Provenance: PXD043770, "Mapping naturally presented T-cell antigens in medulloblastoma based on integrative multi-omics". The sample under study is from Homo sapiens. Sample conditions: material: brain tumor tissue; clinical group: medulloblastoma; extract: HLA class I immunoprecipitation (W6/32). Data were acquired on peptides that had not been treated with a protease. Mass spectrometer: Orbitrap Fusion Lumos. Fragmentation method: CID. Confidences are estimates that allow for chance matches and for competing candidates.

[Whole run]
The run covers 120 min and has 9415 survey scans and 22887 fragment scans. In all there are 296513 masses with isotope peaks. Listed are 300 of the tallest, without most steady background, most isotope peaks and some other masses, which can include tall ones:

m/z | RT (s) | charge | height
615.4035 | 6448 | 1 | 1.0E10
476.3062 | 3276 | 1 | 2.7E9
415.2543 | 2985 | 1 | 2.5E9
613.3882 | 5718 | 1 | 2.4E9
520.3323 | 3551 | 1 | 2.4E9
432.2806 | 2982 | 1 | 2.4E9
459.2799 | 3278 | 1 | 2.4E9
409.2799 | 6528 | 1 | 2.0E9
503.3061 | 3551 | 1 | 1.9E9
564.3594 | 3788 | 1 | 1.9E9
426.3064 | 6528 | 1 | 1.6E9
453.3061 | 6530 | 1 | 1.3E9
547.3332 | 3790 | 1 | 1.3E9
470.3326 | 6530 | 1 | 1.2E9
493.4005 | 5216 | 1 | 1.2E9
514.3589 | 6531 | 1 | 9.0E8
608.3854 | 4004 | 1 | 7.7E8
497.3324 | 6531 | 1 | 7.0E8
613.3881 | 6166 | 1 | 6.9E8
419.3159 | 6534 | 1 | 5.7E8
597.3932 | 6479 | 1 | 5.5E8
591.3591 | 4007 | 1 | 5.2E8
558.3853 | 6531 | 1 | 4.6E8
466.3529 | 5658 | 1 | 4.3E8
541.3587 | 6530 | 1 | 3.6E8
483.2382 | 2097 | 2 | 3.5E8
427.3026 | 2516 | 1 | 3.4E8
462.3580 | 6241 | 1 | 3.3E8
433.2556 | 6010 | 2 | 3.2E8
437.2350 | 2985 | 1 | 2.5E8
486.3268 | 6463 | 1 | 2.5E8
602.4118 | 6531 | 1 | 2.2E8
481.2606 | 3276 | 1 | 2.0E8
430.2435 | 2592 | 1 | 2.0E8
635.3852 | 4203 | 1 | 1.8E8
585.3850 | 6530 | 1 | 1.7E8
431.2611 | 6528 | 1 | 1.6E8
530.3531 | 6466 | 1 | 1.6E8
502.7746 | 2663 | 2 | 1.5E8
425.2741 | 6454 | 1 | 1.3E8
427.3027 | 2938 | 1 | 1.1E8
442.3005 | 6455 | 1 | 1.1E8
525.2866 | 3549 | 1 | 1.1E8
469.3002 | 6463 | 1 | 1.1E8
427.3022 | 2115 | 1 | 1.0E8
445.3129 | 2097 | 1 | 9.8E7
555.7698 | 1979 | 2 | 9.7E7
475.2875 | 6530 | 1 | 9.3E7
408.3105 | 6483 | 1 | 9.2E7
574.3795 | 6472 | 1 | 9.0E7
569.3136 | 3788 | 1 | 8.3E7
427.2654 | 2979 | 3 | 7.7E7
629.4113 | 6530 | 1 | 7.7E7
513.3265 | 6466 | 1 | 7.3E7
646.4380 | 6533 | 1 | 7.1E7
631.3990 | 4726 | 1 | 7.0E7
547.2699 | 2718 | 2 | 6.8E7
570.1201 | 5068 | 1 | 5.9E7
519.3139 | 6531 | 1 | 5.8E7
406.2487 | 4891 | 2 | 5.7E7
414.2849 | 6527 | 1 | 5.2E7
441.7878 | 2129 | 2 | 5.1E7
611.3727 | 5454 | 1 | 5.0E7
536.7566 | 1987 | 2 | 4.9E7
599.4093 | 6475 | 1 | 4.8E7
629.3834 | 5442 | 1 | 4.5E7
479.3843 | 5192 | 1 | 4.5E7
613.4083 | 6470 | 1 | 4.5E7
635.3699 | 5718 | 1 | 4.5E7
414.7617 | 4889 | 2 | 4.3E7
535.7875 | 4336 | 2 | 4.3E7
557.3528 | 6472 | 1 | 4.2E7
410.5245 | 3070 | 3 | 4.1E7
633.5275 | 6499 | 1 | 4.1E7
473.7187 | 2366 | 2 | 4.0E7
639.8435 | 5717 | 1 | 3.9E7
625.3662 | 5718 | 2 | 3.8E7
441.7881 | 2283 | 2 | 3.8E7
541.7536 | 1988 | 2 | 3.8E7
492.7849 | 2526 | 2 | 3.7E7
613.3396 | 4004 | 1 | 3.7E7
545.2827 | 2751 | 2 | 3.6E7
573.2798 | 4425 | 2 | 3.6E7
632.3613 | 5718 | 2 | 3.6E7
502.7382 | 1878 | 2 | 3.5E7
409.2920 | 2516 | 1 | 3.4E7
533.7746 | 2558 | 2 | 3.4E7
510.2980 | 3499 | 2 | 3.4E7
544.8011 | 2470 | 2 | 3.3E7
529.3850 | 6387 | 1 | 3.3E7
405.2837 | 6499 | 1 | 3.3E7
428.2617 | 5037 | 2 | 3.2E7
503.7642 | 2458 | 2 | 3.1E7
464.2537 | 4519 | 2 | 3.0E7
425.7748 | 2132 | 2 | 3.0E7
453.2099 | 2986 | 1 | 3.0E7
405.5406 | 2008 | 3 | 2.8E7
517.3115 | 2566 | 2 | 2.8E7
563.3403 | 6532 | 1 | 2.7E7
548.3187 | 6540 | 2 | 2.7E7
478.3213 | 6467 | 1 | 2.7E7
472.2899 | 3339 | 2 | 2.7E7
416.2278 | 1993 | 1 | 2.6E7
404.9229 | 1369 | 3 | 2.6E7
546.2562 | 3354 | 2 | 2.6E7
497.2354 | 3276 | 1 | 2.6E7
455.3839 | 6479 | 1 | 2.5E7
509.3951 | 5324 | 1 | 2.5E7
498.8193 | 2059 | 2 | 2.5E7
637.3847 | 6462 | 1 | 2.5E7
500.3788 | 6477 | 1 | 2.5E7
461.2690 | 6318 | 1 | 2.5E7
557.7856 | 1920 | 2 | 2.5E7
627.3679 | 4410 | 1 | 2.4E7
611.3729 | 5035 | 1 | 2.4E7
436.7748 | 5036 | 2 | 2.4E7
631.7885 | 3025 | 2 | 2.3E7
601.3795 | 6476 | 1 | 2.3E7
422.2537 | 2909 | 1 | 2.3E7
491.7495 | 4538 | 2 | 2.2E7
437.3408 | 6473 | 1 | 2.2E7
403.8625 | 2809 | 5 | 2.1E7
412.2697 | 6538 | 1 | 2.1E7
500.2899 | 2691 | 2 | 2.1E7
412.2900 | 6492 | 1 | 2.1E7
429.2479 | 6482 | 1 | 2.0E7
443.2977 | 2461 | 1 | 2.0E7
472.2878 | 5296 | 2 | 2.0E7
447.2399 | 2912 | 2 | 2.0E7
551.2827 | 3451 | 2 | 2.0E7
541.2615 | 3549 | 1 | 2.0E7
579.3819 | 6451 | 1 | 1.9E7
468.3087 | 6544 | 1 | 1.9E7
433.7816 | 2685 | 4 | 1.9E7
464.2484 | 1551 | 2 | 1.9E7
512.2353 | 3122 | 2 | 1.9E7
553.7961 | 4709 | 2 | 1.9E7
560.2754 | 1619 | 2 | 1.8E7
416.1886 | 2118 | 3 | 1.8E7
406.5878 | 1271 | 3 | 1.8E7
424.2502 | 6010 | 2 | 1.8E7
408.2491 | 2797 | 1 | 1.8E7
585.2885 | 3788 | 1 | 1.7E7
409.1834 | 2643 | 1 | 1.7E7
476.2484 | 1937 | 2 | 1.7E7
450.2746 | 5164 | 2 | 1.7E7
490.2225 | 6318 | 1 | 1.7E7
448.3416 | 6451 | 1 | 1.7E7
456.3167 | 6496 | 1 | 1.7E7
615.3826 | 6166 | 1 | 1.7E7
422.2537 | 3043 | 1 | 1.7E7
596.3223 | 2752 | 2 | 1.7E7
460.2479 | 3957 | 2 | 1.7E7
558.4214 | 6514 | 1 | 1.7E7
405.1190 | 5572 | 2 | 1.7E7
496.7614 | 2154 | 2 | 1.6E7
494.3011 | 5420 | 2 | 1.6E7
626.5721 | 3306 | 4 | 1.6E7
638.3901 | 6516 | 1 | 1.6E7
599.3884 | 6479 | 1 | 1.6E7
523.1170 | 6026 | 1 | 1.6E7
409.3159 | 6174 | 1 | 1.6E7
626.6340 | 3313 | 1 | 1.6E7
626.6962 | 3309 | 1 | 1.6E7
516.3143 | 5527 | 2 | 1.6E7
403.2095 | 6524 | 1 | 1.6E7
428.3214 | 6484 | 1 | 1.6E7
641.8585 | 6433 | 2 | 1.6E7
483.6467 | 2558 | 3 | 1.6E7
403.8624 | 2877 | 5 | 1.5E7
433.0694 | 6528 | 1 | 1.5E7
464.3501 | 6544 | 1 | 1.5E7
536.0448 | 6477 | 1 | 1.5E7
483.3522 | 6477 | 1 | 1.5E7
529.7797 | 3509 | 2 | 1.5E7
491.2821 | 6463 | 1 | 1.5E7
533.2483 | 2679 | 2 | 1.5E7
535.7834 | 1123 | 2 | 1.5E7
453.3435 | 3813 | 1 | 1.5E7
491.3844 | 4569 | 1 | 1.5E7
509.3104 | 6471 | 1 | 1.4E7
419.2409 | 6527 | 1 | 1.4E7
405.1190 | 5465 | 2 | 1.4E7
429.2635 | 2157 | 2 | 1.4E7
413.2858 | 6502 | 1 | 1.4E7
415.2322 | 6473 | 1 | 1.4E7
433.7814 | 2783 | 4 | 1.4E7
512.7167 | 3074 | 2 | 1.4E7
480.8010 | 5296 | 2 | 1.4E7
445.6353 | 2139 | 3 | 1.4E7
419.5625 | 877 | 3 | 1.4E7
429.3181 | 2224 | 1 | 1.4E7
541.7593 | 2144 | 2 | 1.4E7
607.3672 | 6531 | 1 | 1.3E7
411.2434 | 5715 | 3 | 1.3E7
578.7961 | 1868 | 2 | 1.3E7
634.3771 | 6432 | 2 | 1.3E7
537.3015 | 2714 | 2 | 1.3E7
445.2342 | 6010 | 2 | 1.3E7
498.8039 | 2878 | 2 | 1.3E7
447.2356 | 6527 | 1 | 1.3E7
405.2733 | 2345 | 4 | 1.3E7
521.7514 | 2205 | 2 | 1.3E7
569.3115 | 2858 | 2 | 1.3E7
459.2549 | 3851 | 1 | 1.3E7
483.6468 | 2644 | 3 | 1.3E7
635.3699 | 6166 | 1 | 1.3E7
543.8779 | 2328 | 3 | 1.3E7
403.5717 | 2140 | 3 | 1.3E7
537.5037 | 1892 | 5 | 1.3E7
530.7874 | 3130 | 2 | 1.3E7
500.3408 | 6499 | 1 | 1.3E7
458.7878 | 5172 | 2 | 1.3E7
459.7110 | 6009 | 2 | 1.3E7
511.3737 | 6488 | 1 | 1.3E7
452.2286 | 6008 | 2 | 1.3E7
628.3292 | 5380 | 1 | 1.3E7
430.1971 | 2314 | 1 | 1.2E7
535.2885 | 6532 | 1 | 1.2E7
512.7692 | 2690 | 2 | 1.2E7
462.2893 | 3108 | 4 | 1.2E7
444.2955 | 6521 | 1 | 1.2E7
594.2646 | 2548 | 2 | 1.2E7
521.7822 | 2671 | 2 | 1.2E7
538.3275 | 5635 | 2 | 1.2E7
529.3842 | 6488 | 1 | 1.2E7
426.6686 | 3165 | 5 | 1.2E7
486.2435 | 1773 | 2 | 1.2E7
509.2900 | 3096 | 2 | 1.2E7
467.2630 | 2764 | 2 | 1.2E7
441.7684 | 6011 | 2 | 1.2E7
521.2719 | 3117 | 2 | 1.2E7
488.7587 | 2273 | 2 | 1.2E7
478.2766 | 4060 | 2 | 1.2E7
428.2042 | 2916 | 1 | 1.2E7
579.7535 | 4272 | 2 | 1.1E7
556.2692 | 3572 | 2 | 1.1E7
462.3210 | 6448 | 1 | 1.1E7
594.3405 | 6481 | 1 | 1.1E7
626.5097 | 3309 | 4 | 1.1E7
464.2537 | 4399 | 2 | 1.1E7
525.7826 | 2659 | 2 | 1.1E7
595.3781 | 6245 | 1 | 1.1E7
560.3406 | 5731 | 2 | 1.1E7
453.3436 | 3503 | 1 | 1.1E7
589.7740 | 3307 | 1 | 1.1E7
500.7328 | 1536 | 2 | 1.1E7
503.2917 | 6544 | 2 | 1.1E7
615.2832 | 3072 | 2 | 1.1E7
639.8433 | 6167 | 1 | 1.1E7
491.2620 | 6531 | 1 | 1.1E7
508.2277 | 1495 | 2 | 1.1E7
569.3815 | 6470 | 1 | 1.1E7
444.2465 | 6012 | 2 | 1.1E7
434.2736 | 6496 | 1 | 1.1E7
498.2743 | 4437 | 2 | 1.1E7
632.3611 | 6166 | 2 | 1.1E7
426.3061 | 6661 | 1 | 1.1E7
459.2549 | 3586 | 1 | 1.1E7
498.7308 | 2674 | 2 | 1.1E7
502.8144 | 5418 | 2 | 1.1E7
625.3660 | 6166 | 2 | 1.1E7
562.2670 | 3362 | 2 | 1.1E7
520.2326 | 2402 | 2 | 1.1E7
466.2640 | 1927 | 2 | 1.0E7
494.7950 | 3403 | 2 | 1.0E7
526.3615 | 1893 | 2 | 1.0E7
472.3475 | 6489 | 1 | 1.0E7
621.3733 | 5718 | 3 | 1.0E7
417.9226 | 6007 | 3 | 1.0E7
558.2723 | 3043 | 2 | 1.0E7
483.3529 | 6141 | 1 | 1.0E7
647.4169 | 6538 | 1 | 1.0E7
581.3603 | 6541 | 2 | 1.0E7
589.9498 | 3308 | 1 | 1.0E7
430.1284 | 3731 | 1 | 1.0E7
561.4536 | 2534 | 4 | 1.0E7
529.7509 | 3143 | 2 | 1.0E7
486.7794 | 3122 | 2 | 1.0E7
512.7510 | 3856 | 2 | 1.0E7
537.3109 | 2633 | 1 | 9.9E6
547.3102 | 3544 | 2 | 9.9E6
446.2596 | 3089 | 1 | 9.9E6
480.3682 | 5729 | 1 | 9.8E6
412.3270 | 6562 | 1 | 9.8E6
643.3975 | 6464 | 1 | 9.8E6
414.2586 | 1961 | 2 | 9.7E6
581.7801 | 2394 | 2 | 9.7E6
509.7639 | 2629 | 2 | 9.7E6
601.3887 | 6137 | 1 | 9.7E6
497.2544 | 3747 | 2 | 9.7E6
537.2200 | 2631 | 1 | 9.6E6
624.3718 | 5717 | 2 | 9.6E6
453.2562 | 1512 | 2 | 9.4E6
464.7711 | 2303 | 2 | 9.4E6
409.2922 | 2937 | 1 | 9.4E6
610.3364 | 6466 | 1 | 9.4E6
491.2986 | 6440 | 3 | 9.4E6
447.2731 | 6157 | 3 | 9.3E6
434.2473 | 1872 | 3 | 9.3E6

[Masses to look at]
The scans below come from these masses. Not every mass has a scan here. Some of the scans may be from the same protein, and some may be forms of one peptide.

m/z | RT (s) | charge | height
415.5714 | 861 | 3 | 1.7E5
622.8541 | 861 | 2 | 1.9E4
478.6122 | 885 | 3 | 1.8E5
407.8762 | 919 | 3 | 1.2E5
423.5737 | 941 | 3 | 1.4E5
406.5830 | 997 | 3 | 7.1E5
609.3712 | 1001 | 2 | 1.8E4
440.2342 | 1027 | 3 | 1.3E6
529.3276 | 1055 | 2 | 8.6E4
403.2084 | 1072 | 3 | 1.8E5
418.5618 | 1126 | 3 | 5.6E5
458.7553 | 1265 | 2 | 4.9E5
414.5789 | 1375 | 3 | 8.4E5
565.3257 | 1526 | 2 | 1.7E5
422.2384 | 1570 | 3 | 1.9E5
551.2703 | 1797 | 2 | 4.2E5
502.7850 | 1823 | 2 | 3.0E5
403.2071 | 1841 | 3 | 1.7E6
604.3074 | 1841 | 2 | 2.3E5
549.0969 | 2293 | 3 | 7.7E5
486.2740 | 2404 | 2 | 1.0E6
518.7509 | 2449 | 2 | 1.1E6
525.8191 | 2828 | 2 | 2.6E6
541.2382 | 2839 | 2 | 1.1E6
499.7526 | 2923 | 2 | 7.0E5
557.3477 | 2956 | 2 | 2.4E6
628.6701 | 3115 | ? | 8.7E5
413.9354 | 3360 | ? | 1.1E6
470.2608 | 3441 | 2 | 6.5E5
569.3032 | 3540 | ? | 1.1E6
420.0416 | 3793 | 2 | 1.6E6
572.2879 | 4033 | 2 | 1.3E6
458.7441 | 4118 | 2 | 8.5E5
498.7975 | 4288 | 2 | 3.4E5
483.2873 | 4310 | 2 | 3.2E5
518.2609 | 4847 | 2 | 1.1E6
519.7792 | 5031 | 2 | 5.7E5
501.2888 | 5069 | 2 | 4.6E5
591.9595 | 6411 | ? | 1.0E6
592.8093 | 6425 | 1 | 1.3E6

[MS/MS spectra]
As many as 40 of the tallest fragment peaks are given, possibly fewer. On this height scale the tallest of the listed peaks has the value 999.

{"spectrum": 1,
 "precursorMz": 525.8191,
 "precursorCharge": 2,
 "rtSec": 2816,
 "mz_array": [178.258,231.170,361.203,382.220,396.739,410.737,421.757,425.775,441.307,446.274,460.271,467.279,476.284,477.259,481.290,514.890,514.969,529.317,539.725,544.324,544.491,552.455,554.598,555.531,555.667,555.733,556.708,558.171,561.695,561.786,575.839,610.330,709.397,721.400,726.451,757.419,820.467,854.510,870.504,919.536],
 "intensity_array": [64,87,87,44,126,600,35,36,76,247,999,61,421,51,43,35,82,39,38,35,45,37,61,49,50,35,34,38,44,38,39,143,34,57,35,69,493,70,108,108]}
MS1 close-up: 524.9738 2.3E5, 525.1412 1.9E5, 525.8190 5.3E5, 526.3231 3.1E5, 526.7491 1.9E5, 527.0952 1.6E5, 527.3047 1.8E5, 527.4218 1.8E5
Peak assignments: y2 = 231.170, internal-PQR = 382.220, b7^2 = 410.737, y4 = 441.307, b8^2 = 460.271, y8-H2O^2 = 467.279, y8^2 = 476.284, b4 = 481.290, b5 = 610.330, internal-PQREPL = 721.400, y6 = 726.451, b7 = 820.467, y7 = 854.510, b8 = 919.536
Proposed peptide: VPQREPLVL (0.99)
Protein: Proline-rich nuclear receptor coactivator 1 (PNRC1, Q12796)

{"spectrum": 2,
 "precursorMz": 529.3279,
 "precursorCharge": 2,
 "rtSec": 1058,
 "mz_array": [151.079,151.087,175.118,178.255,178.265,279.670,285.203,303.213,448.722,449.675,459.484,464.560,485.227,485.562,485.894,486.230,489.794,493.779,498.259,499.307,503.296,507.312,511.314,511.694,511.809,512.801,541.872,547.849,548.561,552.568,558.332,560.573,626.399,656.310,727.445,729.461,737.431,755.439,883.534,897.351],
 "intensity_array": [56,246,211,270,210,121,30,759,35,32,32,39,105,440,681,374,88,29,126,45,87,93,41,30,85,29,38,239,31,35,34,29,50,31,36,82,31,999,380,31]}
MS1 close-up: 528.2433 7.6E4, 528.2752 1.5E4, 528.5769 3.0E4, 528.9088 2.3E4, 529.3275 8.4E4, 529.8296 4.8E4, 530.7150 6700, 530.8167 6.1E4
Peak assignments: y1 = 175.118, y2-H2O = 285.203, y2 = 303.213, y4 = 503.296, b6 = 626.399, a7 = 727.445, y6 = 729.461, b7-H2O = 737.431, b7 = 755.439, b8 = 883.534
Proposed peptide: ATRLLAEKR (0.99)
Protein: MAP7 domain-containing protein 1 (MAP7D1, Q3KQU3) (or a close relative)

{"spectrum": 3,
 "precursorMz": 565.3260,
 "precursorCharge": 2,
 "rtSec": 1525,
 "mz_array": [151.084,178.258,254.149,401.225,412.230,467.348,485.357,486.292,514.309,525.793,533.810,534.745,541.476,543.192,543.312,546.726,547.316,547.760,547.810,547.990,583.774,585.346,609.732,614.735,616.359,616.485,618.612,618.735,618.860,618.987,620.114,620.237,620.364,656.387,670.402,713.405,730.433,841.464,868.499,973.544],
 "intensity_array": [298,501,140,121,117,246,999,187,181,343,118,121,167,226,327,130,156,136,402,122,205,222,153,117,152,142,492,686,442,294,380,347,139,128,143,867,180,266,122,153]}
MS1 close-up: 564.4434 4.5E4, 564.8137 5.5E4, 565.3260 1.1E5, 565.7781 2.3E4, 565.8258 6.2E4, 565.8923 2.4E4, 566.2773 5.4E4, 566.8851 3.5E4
Peak assignments: b3-H2O = 254.149, y3-NH3 = 401.225, y9^2 = 486.292, y4-NH3 = 514.309, y5-NH3 = 585.346, y6-NH3 = 656.387, y7-NH3 = 713.405, y7 = 730.433, y8-NH3 = 841.464, b9 = 868.499
Proposed peptide: GTLQGAALRSR (0.90)
Protein: Putative uncharacterized protein FAM30A (FAM30A, Q9NZY2)

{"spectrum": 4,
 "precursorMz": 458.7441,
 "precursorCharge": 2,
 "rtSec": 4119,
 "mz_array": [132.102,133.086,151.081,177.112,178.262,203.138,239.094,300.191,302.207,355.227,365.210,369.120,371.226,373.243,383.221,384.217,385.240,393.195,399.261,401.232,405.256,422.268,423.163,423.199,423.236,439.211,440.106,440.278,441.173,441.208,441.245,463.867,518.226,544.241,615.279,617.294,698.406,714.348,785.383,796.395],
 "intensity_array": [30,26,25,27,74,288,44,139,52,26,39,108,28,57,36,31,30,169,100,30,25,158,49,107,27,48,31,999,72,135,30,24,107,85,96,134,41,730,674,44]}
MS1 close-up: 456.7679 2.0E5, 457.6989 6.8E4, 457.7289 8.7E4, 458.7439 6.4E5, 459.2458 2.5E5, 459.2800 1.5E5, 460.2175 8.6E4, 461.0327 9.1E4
Peak assignments: y1 = 132.102, y2 = 203.138, y3 = 300.191, b6 = 617.294, y7 = 698.406, b7 = 714.348, b8 = 785.383
Proposed peptide: M(+15.99)AISPTPAL (0.95)
Protein: Somatostatin receptor type 2 (SSTR2, P30874)
Further peaks fit a co-eluting peptide: LPSDMAVAL, charge 2, m/z 458.74; its peaks: y3 = 302.207, y4 = 373.243, b5 = 544.241, b6 = 615.279

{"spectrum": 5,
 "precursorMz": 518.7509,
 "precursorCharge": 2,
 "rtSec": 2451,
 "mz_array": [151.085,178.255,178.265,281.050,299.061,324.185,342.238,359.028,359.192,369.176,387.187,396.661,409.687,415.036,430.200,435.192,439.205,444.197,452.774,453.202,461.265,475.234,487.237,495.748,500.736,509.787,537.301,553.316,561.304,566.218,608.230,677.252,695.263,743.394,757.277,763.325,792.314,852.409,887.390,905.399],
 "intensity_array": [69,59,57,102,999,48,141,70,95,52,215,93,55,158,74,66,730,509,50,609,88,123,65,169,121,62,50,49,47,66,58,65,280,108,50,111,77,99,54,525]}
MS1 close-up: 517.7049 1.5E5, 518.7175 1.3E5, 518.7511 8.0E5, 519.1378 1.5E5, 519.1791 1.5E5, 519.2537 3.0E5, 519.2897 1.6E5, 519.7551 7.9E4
Peak assignments: y3 = 342.238, b7^2 = 396.661, b8-H2O^2 = 444.197, b8^2 = 453.202, y8^2 = 475.234, b5 = 566.218, internal-PDEHE = 608.230, b6-H2O = 677.252, b6 = 695.263, b7 = 792.314, y7 = 852.409, b8-H2O = 887.390, b8 = 905.399
Proposed peptide: SPDEHEPLL (0.99)
Protein: Bone morphogenetic protein receptor type-2 (BMPR2, Q13873)

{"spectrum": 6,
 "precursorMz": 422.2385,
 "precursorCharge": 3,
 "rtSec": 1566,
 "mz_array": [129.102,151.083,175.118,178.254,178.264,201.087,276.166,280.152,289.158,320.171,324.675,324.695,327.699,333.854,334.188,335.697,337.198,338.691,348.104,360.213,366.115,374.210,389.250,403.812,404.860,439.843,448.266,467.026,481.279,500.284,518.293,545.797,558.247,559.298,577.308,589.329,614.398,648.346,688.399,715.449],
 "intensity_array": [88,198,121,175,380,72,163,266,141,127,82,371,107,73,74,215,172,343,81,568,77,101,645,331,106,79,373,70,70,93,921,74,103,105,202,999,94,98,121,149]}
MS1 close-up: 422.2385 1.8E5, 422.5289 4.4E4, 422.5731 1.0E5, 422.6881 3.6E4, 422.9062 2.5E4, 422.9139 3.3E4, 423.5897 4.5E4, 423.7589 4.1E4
Peak assignments: y1 = 175.118, internal-AE = 201.087, y2 = 276.166, b4-H2O^2 = 280.152, b4^2 = 289.158, b2 = 320.171, y6-H2O^2 = 335.697, b5^2 = 338.691, b6^2 = 374.210, y3 = 389.250, b3 = 448.266, y4-H2O = 500.284, y4 = 518.293, b9^2 = 545.797, b4-H2O = 559.298, b4 = 577.308, y5 = 589.329, y6 = 688.399
Proposed peptide: RYKEVAELTR (0.99)
Protein: Spectrin beta chain, non-erythrocytic 1 (SPTBN1, Q01082)

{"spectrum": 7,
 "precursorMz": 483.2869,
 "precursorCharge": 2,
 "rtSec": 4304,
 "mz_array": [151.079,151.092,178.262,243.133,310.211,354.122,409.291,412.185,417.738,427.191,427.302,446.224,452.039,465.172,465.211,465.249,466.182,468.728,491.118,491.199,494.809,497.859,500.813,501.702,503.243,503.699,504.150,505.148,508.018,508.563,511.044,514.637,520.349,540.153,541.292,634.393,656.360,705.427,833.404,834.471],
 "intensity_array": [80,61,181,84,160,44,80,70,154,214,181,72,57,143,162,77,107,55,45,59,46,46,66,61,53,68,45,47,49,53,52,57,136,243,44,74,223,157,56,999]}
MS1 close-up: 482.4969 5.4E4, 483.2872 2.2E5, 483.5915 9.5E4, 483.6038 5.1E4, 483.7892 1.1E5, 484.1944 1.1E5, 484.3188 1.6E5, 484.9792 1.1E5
Peak assignments: y2-H2O = 243.133, b3 = 310.211, y4 = 446.224, b5 = 520.349, y5-H2O = 541.292, b6 = 634.393, y6 = 656.360, b7 = 705.427, b8 = 834.471
Proposed peptide: IPVPINAEL (0.98)
Protein: TATA-binding protein-associated factor 172 (BTAF1, O14981)

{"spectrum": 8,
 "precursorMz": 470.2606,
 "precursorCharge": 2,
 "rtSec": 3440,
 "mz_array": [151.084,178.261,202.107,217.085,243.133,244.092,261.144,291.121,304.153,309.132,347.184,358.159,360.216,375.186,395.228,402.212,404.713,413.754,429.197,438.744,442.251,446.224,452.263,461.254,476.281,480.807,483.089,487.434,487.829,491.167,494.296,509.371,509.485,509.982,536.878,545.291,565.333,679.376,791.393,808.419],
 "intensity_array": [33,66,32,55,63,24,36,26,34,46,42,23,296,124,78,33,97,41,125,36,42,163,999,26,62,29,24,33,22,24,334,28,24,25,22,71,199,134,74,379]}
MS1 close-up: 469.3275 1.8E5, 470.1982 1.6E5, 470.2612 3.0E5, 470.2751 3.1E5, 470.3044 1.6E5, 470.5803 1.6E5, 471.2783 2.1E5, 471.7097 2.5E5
Peak assignments: y2-H2O = 243.133, internal-NE = 244.092, y2 = 261.144, y3-NH3 = 358.159, y3 = 375.186, b4 = 395.228, y4-NH3 = 429.197, y4 = 446.224, prec-H2O^2 = 461.254, b5-H2O = 476.281, b5 = 494.296, y5 = 545.291, b6 = 565.333, b7 = 679.376, b8-NH3 = 791.393, b8 = 808.419
Proposed peptide: LPPSVANEL (0.98)
Protein: Guanylate cyclase soluble subunit beta-1 (GUCY1B1, Q02153)

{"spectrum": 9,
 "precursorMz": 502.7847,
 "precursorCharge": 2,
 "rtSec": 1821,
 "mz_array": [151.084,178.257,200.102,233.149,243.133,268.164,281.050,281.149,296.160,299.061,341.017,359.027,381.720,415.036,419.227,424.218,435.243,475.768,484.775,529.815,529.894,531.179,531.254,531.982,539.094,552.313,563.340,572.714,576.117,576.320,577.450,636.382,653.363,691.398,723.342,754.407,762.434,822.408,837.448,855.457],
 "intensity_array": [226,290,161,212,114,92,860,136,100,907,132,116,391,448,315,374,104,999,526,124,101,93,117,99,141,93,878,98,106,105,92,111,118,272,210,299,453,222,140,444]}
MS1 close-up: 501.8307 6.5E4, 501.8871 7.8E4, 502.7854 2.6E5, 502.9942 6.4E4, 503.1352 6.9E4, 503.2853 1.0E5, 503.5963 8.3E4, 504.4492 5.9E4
Peak assignments: y2 = 233.149, b2 = 243.133, b3-H2O = 296.160, y7^2 = 381.720, b4-H2O = 424.218, y4 = 435.243, b5-H2O = 552.313, y5 = 563.340, b6-H2O = 653.363, y6 = 691.398, b7-H2O = 754.407, y7 = 762.434, b8-H2O = 855.457
Proposed peptide: ELAQKTTTL (0.99)
Protein: Kinesin heavy chain isoform 5C (KIF5C, O60282)

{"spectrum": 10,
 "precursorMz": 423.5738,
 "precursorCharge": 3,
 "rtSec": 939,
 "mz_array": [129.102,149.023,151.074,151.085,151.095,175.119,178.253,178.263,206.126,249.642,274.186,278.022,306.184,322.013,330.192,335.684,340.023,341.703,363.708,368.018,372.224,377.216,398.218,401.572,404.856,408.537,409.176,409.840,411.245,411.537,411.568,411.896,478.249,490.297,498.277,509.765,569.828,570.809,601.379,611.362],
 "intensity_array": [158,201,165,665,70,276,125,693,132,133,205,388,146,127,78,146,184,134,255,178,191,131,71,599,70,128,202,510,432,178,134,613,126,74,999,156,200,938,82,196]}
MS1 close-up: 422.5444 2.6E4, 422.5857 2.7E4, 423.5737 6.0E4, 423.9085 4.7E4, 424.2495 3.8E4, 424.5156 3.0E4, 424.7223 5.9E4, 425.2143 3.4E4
Peak assignments: y1 = 175.119, y3^2 = 206.126, y4^2 = 249.642, y2 = 274.186, y5^2 = 306.184, y6^2 = 341.703, b8-H2O^2 = 377.216, y3 = 411.245, y9^2 = 478.249, y4 = 498.277, y11^2 = 570.809, y5 = 611.362
Proposed peptide: KGKEGSALSHVR (0.99)
Protein: Protein LSM12 (LSM12, Q3MHD2)

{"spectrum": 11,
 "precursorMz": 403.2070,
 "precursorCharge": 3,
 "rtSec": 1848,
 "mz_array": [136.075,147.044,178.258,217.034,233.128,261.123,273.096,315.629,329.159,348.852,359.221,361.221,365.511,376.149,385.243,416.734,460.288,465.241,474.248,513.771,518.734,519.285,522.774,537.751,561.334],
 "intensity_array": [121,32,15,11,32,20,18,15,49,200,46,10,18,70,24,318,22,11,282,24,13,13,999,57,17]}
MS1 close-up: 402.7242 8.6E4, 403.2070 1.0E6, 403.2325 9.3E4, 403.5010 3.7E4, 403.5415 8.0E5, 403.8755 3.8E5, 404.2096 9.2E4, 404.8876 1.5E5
Peak assignments: imm. Y = 136.075, a2 = 233.128, b2 = 261.123, b5-NH3^2 = 315.629, y9^3 = 348.852, y6^2 = 359.221, b3 = 376.149, y7^2 = 416.734, y4 = 460.288, y8-H2O^2 = 465.241, y8^2 = 474.248, y9-H2O^2 = 513.771, y9^2 = 522.774, y5 = 561.334
Proposed peptide: YPDDRTARTL (0.99)
Protein: Disabled homolog 2-interacting protein (DAB2IP, Q5VWQ8)

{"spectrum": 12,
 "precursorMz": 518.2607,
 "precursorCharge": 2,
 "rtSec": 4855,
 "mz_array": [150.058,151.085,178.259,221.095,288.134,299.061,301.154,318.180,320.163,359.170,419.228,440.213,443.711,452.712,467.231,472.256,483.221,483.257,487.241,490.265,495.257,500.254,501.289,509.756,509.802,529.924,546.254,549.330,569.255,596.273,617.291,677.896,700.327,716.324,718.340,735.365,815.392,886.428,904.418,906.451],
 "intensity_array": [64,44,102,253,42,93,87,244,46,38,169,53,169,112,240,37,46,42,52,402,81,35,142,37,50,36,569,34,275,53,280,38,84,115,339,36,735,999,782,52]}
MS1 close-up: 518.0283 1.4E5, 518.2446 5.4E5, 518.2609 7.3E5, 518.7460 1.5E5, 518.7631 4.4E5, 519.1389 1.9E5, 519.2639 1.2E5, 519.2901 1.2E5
Peak assignments: internal-TW = 288.134, y2 = 318.180, internal-ATW = 359.170, y3 = 419.228, y4-H2O = 472.256, y4 = 490.265, b5 = 546.254, b6 = 617.291, b7-H2O = 700.327, b7 = 718.340, b8 = 904.418
Proposed peptide: YPDAVATWL (0.99)
Protein: Osteopontin (SPP1, P10451)
Further peaks fit a co-eluting peptide: DPNLEFVAM, charge 2, m/z 518.24; its peaks: y1 = 150.058, y2 = 221.095, y3 = 320.163, b4 = 440.213, y4 = 467.231, b5 = 569.255, y5 = 596.273, b6 = 716.324, b7 = 815.392, b8 = 886.428

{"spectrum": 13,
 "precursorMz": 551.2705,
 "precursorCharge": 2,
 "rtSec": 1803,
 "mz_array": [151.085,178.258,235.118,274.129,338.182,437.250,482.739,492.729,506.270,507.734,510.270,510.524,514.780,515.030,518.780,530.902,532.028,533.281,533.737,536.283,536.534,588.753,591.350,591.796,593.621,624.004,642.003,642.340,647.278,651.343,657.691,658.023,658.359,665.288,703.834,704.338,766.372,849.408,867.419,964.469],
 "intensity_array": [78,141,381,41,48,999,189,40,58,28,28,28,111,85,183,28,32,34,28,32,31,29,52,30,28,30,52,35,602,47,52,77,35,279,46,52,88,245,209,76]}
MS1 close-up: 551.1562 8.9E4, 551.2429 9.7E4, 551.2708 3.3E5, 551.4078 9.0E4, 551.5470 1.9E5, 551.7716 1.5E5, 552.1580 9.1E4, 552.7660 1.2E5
Peak assignments: b2 = 235.118, y3 = 437.250, y8^2 = 482.739, b8^2 = 492.729, b6-H2O = 647.278, y5 = 651.343, b6 = 665.288, y6 = 766.372, y7-H2O = 849.408, y7 = 867.419, y8 = 964.469
Proposed peptide: HPTDVDYRV (0.99)
Protein: Pescadillo homolog (PES1, O00541)

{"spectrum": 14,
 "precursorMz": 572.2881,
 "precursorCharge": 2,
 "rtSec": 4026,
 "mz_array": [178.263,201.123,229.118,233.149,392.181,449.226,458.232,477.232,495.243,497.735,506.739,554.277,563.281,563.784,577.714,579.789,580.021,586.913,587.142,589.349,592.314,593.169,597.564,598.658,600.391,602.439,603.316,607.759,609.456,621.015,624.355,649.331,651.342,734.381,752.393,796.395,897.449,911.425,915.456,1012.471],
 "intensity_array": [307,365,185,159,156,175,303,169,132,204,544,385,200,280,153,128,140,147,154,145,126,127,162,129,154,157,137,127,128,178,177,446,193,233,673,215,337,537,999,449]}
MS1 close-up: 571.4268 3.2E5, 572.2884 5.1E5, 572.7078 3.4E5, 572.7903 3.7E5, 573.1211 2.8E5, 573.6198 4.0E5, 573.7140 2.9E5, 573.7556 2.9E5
Peak assignments: a2 = 201.123, b2 = 229.118, y2 = 233.149, b3 = 392.181, y7-H2O^2 = 449.226, y7^2 = 458.232, y4-H2O = 477.232, y4 = 495.243, b8-H2O^2 = 497.735, b8^2 = 506.739, prec-H2O^2 = 563.281, b5 = 649.331, y5 = 651.342, y6-H2O = 734.381, y6 = 752.393, b6 = 796.395, y7-H2O = 897.449, b7 = 911.425, y7 = 915.456, b8 = 1012.471
Proposed peptide: DLYTRFDTL (0.99)
Protein: Guanylate cyclase soluble subunit beta-1 (GUCY1B1, Q02153)

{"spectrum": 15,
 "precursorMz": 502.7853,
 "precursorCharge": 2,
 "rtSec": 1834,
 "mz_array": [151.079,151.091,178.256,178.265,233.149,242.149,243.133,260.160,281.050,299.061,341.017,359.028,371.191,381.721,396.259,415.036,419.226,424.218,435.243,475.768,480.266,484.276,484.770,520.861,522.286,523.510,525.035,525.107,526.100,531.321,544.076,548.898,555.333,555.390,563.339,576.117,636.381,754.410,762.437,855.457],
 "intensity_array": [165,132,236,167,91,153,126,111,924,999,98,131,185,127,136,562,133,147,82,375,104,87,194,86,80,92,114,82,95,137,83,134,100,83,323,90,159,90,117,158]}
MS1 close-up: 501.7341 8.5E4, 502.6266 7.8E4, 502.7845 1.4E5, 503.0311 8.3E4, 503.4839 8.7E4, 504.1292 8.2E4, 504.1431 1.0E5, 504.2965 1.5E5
The same precursor as scan 9 and at about the same time. Shared peaks include that scan's b2, y2, y4, y5, y7 and y7^2.
Peak assignments: y2 = 233.149, b2 = 243.133, y7^2 = 381.721, b4-H2O = 424.218, y4 = 435.243, y5 = 563.339, b7-H2O = 754.410, y7 = 762.437, b8-H2O = 855.457
Proposed peptide: ELAQKTTTL (0.98)
Protein: Kinesin heavy chain isoform 5C (KIF5C, O60282)

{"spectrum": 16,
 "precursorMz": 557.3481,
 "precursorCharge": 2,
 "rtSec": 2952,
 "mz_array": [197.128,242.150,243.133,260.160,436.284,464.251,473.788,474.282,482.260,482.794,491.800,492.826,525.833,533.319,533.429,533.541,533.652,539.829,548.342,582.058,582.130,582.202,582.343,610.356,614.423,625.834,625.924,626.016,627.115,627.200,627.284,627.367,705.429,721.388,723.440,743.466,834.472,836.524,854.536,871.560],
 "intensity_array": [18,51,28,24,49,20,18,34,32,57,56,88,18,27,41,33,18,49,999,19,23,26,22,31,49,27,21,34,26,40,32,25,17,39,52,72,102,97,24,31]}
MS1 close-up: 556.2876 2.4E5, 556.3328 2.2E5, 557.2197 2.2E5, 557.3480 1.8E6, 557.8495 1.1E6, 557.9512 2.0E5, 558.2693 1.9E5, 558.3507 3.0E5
Peak assignments: y2-H2O = 242.150, b2 = 243.133, y2 = 260.160, y7^2 = 436.284, b4-H2O = 482.260, b8-H2O^2 = 482.794, b8^2 = 491.800, y8^2 = 492.826, prec-H2O^2 = 548.342, b5-H2O = 610.356, y5 = 614.423, b6-H2O = 723.440, y6 = 743.466, b7-H2O = 836.524, b7 = 854.536, y7 = 871.560
Proposed peptide: EIKEKLLQL (0.99)
Protein: Spectrin beta chain, non-erythrocytic 1 (SPTBN1, Q01082)

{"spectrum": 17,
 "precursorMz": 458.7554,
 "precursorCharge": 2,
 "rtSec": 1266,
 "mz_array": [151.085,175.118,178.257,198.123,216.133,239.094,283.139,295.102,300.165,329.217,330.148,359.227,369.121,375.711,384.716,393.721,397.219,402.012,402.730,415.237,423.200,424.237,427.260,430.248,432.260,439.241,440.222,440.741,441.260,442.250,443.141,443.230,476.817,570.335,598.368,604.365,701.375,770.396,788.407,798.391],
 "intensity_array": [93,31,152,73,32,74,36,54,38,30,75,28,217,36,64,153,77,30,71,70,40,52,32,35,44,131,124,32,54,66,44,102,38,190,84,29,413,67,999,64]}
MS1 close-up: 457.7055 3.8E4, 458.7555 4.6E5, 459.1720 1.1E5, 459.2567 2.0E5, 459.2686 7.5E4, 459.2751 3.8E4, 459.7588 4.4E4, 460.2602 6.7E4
Peak assignments: y1 = 175.118, b2-H2O = 198.123, b2 = 216.133, internal-PAGG = 283.139, b3-NH3 = 330.148, y5-NH3 = 440.222, b4-H2O = 442.250, b4-NH3 = 443.230, y6 = 570.335, y7 = 701.375, y8-H2O = 770.396, y8 = 788.407
Proposed peptide: KSMIPAGGR (0.99)
Protein: Pleckstrin homology-like domain family B member 1 (PHLDB1, Q86UU1)

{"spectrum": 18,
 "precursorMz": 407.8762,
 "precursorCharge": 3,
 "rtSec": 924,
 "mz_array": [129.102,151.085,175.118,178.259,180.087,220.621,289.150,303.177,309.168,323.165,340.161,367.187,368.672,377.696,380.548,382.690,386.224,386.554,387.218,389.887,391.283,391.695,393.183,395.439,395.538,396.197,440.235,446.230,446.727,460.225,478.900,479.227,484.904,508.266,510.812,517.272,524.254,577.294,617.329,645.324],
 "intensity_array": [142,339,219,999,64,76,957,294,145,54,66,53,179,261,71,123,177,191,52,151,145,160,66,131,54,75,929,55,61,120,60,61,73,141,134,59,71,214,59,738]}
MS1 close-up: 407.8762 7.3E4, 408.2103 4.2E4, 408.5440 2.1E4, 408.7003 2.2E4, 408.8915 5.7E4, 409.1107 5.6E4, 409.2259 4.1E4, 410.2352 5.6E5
Peak assignments: y1 = 175.118, y3^2 = 220.621, y4^2 = 289.150, y2 = 303.177, b5^2 = 323.165, b6-H2O^2 = 382.690, b6^2 = 391.695, y3 = 440.235, b7^2 = 460.225, b4 = 508.266, b8^2 = 524.254, y4 = 577.294, a5 = 617.329, b5 = 645.324
Proposed peptide: RFFGHHHQR (0.99)
Protein: Zinc finger MYND domain-containing protein 11 (ZMYND11, Q15326)

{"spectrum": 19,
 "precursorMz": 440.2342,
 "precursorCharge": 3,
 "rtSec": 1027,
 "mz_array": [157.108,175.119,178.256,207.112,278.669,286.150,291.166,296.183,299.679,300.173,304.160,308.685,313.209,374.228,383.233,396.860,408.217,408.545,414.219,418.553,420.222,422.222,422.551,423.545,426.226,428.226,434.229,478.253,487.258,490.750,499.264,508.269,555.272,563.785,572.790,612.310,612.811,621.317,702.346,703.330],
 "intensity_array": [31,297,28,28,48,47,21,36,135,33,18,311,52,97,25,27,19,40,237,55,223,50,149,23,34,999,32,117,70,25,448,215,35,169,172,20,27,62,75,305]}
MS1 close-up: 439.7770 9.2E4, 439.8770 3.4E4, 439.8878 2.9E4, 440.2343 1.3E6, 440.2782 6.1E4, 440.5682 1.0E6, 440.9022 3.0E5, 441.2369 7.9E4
Peak assignments: y1-H2O = 157.108, y1 = 175.119, y2-H2O = 286.150, y4-H2O^2 = 299.679, y4-NH3^2 = 300.173, y2 = 304.160, y4^2 = 308.685, internal-RR = 313.209, prec-H2O^3 = 434.229, b7-H2O^2 = 499.264, b7^2 = 508.269, b8-H2O^2 = 563.785, b8^2 = 572.790, b5 = 703.330
Proposed peptide: RFFHDRRER (0.90)
Protein: Germinal-center associated nuclear protein (MCM3AP, O60318)

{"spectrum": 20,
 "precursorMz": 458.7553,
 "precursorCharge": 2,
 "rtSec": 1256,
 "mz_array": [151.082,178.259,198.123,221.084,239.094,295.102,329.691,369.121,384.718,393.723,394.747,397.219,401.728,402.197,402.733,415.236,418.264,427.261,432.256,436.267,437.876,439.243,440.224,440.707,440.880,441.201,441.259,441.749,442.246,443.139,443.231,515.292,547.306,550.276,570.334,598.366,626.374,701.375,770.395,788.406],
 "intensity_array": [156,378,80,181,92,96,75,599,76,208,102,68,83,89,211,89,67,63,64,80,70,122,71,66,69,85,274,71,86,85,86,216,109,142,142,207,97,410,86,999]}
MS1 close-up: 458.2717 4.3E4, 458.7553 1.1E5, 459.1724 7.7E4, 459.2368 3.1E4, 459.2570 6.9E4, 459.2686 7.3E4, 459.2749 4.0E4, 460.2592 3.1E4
Same precursor as scan 17 and at about the same time. Shared peaks include scan 17's y6, y7 and y8.
Peak assignments: b2-H2O = 198.123, y5-NH3 = 440.224, b4-H2O = 442.246, b4-NH3 = 443.231, y6 = 570.334, y7 = 701.375, y8-H2O = 770.395, y8 = 788.406
Proposed peptide: KSMIPAGGR (0.90)
Protein: Pleckstrin homology-like domain family B member 1 (PHLDB1, Q86UU1)

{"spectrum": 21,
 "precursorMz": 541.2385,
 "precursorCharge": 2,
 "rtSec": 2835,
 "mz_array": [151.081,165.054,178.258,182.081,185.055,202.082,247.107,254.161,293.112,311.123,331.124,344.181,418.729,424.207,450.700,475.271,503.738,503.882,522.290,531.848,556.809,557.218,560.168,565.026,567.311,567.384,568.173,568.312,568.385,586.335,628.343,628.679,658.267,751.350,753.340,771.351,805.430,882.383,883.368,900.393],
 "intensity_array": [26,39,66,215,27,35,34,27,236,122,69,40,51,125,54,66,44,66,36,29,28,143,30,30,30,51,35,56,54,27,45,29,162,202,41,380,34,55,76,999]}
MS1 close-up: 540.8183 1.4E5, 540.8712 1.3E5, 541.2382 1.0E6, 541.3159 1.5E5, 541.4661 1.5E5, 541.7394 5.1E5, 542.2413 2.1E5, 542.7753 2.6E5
Peak assignments: y1 = 182.081, b2-NH3 = 185.055, b2 = 202.082, y2-H2O = 293.112, y2 = 311.123, b3 = 331.124, internal-ETL = 344.181, y3 = 424.207, b5 = 557.218, b6 = 658.267, y6 = 751.350, b7-H2O = 753.340, b7 = 771.351, b8-H2O = 882.383, b8-NH3 = 883.368, b8 = 900.393
Proposed peptide: NSEPETLEY (0.99)
Protein: Diacylglycerol kinase delta (DGKD, Q16760)

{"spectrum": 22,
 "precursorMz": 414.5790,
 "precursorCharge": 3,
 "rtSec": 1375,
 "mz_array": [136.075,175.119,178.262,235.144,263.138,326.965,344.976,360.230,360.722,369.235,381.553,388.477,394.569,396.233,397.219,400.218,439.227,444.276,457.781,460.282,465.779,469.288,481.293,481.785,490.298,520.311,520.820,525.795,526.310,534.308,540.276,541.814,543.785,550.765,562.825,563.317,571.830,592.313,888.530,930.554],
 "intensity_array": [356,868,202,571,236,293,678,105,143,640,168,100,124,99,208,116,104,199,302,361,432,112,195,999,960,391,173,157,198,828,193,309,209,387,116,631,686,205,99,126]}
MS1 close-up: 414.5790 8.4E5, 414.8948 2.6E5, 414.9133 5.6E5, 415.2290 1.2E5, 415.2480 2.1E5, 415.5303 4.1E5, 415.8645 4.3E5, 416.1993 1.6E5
Peak assignments: imm. Y = 136.075, y1 = 175.119, a2 = 235.144, b2 = 263.138, y5-NH3^2 = 360.722, y5^2 = 369.235, y8^3 = 381.553, b7^2 = 465.779, y7-H2O^2 = 481.293, y7-NH3^2 = 481.785, y7^2 = 490.298, b8-NH3^2 = 525.795, b8^2 = 534.308, y8-H2O^2 = 562.825, y8-NH3^2 = 563.317, y8^2 = 571.830, b7 = 930.554
Proposed peptide: VYIERLRHR (0.99)
Protein: Protein CNPPD1 (CNPPD1, Q9BV87)

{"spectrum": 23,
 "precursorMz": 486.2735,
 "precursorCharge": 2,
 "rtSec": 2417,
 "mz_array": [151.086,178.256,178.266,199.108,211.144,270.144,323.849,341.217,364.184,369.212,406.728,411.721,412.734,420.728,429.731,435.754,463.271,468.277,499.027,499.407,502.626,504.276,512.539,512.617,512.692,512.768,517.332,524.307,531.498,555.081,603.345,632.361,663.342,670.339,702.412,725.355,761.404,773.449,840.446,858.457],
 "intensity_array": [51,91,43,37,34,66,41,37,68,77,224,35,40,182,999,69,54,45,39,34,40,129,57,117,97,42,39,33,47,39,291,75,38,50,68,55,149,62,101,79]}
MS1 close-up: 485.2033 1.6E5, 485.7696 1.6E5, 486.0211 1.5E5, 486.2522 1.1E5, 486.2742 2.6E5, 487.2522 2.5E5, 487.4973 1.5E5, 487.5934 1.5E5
Peak assignments: b2 = 211.144, b8-H2O^2 = 411.721, b8^2 = 420.728, y8^2 = 429.731, y5 = 517.332, y6 = 632.361, b6 = 670.339, y7 = 761.404, b8 = 840.446, y8 = 858.457
Proposed peptide: LPEDSKAVL (0.99)
Protein: Jerky protein homolog (JRK, O75564)

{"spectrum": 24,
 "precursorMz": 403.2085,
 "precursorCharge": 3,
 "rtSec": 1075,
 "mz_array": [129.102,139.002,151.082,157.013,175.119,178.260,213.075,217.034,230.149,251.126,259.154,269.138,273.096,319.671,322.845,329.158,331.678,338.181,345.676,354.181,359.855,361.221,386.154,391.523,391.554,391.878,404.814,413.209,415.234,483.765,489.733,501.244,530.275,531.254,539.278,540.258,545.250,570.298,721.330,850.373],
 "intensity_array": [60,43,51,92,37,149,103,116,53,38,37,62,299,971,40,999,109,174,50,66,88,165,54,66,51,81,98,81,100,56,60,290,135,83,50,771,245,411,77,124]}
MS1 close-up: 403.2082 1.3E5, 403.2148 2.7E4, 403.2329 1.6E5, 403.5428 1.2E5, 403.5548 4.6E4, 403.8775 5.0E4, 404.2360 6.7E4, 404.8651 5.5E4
Peak assignments: y1 = 175.119, b2 = 230.149, y3^2 = 251.126, y2 = 338.181, b6-NH3^2 = 345.676, y7^2 = 489.733, y3 = 501.244, y8-H2O^2 = 531.254, y8^2 = 540.258, y5 = 721.330, y6 = 850.373
Proposed peptide: KTKEGYYYR (0.99)
Protein: Asparagine synthetase [glutamine-hydrolyzing] (ASNS, P08243)

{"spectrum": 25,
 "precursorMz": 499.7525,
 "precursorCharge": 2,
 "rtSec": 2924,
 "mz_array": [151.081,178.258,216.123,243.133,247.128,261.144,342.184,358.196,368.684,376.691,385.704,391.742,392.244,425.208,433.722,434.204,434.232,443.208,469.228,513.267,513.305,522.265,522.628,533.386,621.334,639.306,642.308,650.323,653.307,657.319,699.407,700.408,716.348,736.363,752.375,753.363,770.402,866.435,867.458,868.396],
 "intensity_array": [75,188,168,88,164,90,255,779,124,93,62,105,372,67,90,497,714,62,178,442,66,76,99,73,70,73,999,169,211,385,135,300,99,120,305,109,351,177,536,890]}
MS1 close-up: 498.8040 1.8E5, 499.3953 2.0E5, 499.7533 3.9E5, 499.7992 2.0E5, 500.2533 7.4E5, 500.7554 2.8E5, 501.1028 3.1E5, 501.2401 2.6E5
Peak assignments: y2 = 247.128, b3 = 342.184, b7^2 = 376.691, y7^2 = 385.704, b8^2 = 434.204, y8^2 = 434.232, internal-PISSH = 522.265, internal-PISSHV = 621.334, y6-H2O = 639.306, b6 = 653.307, y6 = 657.319, b7 = 752.375, y7 = 770.402, y8 = 867.458
Proposed peptide: MPISSHVDL (0.90) / MPLTHTADI (0.10)
Protein: ATPase family gene 2 protein homolog B (AFG2B, Q9BVQ7)
Further peaks fit a co-eluting peptide: SPVTQEPEL, charge 2, m/z 500.25; its peaks: y2 = 261.144, y3 = 358.196, b5 = 513.267, b6 = 642.308, y6 = 716.348

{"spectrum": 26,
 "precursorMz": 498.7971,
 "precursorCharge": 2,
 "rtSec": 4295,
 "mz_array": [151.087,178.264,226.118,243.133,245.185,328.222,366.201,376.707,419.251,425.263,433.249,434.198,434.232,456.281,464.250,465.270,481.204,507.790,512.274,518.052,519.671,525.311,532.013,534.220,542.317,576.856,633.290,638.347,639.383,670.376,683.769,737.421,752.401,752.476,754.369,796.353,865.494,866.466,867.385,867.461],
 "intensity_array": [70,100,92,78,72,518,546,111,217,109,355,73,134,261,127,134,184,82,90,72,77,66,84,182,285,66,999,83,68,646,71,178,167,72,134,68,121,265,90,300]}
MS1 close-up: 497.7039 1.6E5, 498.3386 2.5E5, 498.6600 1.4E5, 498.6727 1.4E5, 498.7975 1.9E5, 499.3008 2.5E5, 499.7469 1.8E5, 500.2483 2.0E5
Peak assignments: y2 = 245.185, b7^2 = 376.707, y8^2 = 425.263, b8^2 = 433.249, y6 = 639.383, b7 = 752.401, y7 = 752.476, b8 = 865.494
Proposed peptide: FPLSGHLLL (0.90)
Protein: Pre-mRNA-processing factor 17 (CDC40, O60508)

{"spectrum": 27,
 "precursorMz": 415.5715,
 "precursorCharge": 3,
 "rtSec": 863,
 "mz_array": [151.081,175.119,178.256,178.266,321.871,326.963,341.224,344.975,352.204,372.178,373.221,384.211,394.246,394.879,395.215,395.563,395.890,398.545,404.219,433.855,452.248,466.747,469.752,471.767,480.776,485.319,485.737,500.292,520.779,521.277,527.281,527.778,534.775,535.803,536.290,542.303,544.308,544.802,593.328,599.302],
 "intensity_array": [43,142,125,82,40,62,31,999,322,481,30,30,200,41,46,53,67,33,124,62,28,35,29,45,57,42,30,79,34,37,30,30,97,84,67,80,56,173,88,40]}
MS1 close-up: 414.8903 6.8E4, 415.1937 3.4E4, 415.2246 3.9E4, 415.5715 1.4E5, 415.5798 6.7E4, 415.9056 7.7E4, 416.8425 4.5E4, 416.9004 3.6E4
Peak assignments: y1 = 175.119, y5^2 = 352.204, b7^2 = 471.767, y7^2 = 480.776, b8-NH3^2 = 527.281, b8-NH3^2 13C = 527.778, y8-NH3^2 = 536.290, b4 = 542.303, y8^2 = 544.802
Proposed peptide: RQKELMRQR (0.99)
Protein: GRB10-interacting GYF protein 2 (GIGYF2, Q6Y7W6)

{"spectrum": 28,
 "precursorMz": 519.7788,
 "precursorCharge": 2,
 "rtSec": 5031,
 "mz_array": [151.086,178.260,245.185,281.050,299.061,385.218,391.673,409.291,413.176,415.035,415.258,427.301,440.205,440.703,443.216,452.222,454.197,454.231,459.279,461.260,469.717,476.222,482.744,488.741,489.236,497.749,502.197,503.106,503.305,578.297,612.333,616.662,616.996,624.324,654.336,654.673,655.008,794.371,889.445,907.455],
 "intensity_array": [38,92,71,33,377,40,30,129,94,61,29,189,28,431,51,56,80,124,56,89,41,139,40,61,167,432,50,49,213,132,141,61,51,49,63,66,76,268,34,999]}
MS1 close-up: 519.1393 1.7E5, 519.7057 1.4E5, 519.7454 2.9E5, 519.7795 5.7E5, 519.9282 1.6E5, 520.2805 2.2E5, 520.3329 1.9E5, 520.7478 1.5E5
Peak assignments: y2 = 245.185, y4 = 461.260, b5 = 578.297, y5 = 624.324, b7 = 794.371, b8-H2O = 889.445, b8 = 907.455
Proposed peptide: FPAVYSELL (0.99)
Protein: Dedicator of cytokinesis protein 4 (DOCK4, Q8N1I0)

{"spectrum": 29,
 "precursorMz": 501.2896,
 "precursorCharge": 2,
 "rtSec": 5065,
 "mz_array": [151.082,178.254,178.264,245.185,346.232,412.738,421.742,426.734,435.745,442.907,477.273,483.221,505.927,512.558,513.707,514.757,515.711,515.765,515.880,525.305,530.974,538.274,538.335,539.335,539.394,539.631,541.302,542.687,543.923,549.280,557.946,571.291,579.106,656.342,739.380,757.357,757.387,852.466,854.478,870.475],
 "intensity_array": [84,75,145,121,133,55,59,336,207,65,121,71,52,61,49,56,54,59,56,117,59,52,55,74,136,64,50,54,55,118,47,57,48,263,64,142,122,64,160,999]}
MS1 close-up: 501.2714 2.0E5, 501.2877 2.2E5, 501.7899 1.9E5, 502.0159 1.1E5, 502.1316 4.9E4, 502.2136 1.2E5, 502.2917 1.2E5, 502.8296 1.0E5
Peak assignments: y2 = 245.185, y3 = 346.232, y4 = 477.273, b5 = 525.305, b6 = 656.342, b7-H2O = 739.380, b7 = 757.387, b8-H2O = 852.466, b8 = 870.475
Proposed peptide: IPNSIMTIL (0.85)
Protein: Symplekin (SYMPK, Q92797)

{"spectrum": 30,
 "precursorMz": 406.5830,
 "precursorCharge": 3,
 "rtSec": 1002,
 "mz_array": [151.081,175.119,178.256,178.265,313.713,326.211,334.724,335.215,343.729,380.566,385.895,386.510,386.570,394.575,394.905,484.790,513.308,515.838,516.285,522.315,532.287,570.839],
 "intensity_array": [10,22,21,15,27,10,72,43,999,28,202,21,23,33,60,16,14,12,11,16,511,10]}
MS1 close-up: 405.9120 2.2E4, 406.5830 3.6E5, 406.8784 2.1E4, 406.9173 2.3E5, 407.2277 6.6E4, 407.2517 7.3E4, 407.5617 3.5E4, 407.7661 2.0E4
Peak assignments: y1 = 175.119, y5-NH3^2 = 335.215, y5^2 = 343.729, b8-H2O^2 = 513.308, b8^2 = 522.315, b4 = 532.287
Proposed peptide: RFLDARRKR (0.90)
Protein: Pre-B-cell leukemia transcription factor 2 (PBX2, P40425) (or a close relative)

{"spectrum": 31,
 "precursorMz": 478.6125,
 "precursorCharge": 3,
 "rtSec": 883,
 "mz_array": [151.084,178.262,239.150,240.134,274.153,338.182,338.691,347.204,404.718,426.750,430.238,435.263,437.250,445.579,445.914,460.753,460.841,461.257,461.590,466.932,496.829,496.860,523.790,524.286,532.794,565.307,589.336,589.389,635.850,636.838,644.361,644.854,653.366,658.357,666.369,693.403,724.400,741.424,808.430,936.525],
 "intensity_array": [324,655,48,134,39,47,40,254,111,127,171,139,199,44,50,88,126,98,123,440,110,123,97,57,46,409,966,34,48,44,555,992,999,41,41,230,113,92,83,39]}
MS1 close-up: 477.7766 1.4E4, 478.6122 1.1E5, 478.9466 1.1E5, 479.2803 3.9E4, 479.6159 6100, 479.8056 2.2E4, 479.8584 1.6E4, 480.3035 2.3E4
Peak assignments: b2-H2O = 239.150, b2-NH3 = 240.134, y2 = 338.182, y5-NH3^2 = 338.691, y5^2 = 347.204, y6^2 = 404.718, b7-NH3^2 = 426.750, b7^2 = 435.263, y3 = 437.250, y8-H2O^2 = 523.790, y8-NH3^2 = 524.286, y8^2 = 532.794, y4 = 565.307, y9^2 = 589.336, y10-H2O^2 = 644.361, y10-NH3^2 = 644.854, y10^2 = 653.366, y5 = 693.403, b6-NH3 = 724.400, b6 = 741.424, y6 = 808.430, y7 = 936.525
Proposed peptide: KQLQKDKQVYR (0.99)
Protein: Guanine nucleotide-binding protein G(s) subunit alpha isoforms short (GNAS, P63092)

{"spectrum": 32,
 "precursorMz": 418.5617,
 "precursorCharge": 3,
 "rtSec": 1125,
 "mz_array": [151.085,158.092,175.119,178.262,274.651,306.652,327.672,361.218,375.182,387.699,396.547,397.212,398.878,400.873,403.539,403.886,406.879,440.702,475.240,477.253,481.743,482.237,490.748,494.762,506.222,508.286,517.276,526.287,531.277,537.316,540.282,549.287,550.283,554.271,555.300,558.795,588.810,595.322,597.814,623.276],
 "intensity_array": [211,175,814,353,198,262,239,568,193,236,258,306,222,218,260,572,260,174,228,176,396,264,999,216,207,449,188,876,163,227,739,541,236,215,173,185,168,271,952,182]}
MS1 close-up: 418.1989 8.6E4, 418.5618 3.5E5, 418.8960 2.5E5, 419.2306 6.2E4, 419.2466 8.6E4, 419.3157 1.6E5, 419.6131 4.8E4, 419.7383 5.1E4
Peak assignments: y1-NH3 = 158.092, y1 = 175.119, y3 = 361.218, b9-H2O^2 = 481.743, b9-NH3^2 = 482.237, b9^2 = 490.748, y4 = 508.286, b10-H2O^2 = 531.277, b10^2 = 540.282, y10^2 = 549.287, b5-NH3 = 555.300, y5 = 595.322
Proposed peptide: RTRTGSSFSVR (0.99)
Protein: Acyl-coenzyme A thioesterase 8 (ACOT8, O14734)

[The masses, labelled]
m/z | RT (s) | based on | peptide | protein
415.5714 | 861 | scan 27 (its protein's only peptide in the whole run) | RQKELMRQR | GIGYF2 (rests on one peptide)
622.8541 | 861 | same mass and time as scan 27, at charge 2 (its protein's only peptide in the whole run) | RQKELMRQR | GIGYF2 (rests on one peptide)
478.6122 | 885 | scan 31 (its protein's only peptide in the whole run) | KQLQKDKQVYR | GNAS (rests on one peptide)
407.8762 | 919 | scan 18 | RFFGHHHQR | ZMYND11
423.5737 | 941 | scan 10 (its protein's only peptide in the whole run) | KGKEGSALSHVR | LSM12 (rests on one peptide)
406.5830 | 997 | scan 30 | RFLDARRKR | PBX2 (or a close relative)
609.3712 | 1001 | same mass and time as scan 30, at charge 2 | RFLDARRKR | PBX2 (or a close relative)
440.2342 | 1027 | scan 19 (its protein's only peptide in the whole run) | RFFHDRRER | MCM3AP (rests on one peptide)
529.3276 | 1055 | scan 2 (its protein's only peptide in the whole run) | ATRLLAEKR | MAP7D1 (or a close relative) (rests on one peptide)
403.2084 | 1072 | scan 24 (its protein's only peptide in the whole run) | KTKEGYYYR | ASNS (rests on one peptide)
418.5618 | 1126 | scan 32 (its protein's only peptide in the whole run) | RTRTGSSFSVR | ACOT8 (rests on one peptide)
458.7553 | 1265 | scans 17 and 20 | KSMIPAGGR | PHLDB1
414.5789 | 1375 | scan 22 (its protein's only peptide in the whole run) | VYIERLRHR | CNPPD1 (rests on one peptide)
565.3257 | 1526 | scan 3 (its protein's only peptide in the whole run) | GTLQGAALRSR | FAM30A (rests on one peptide)
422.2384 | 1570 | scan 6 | RYKEVAELTR | SPTBN1
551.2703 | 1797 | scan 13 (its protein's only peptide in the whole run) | HPTDVDYRV | PES1 (rests on one peptide)
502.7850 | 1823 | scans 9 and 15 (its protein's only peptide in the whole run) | ELAQKTTTL | KIF5C (rests on one peptide)
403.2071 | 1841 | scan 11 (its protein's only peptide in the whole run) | YPDDRTARTL | DAB2IP (rests on one peptide)
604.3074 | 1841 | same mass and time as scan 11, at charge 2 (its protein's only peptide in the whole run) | YPDDRTARTL | DAB2IP (rests on one peptide)
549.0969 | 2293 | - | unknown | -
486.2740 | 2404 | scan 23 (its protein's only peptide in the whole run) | LPEDSKAVL | JRK (rests on one peptide)
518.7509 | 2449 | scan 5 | SPDEHEPLL | BMPR2
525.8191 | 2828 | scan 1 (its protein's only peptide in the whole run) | VPQREPLVL | PNRC1 (rests on one peptide)
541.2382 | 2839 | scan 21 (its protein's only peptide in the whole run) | NSEPETLEY | DGKD (rests on one peptide)
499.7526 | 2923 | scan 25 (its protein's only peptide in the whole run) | MPISSHVDL | AFG2B (rests on one peptide)
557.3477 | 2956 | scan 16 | EIKEKLLQL | SPTBN1
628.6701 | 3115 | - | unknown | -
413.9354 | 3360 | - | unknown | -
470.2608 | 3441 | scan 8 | LPPSVANEL | GUCY1B1
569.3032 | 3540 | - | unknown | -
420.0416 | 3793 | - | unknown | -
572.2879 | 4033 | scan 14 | DLYTRFDTL | GUCY1B1
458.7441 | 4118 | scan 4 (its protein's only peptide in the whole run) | M(+15.99)AISPTPAL | SSTR2 (rests on one peptide)
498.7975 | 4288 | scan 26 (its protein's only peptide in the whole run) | FPLSGHLLL | CDC40 (rests on one peptide)
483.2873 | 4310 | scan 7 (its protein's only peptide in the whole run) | IPVPINAEL | BTAF1 (rests on one peptide)
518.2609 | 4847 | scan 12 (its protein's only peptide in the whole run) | YPDAVATWL | SPP1 (rests on one peptide)
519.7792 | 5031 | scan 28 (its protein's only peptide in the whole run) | FPAVYSELL | DOCK4 (rests on one peptide)
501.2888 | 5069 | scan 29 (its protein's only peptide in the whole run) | IPNSIMTIL | SYMPK (rests on one peptide)
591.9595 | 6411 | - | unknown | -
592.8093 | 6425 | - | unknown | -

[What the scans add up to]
- Scans 6 and 16: 2 peptides of Spectrin beta chain, non-erythrocytic 1 (SPTBN1, Q01082). These scans cover residues 830-839 and 1987-1995 of its 2364 residues.
- Scans 8 and 14: 2 peptides of Guanylate cyclase soluble subunit beta-1 (GUCY1B1, Q02153). These scans cover residues 398-406 and 452-460 of its 619 residues.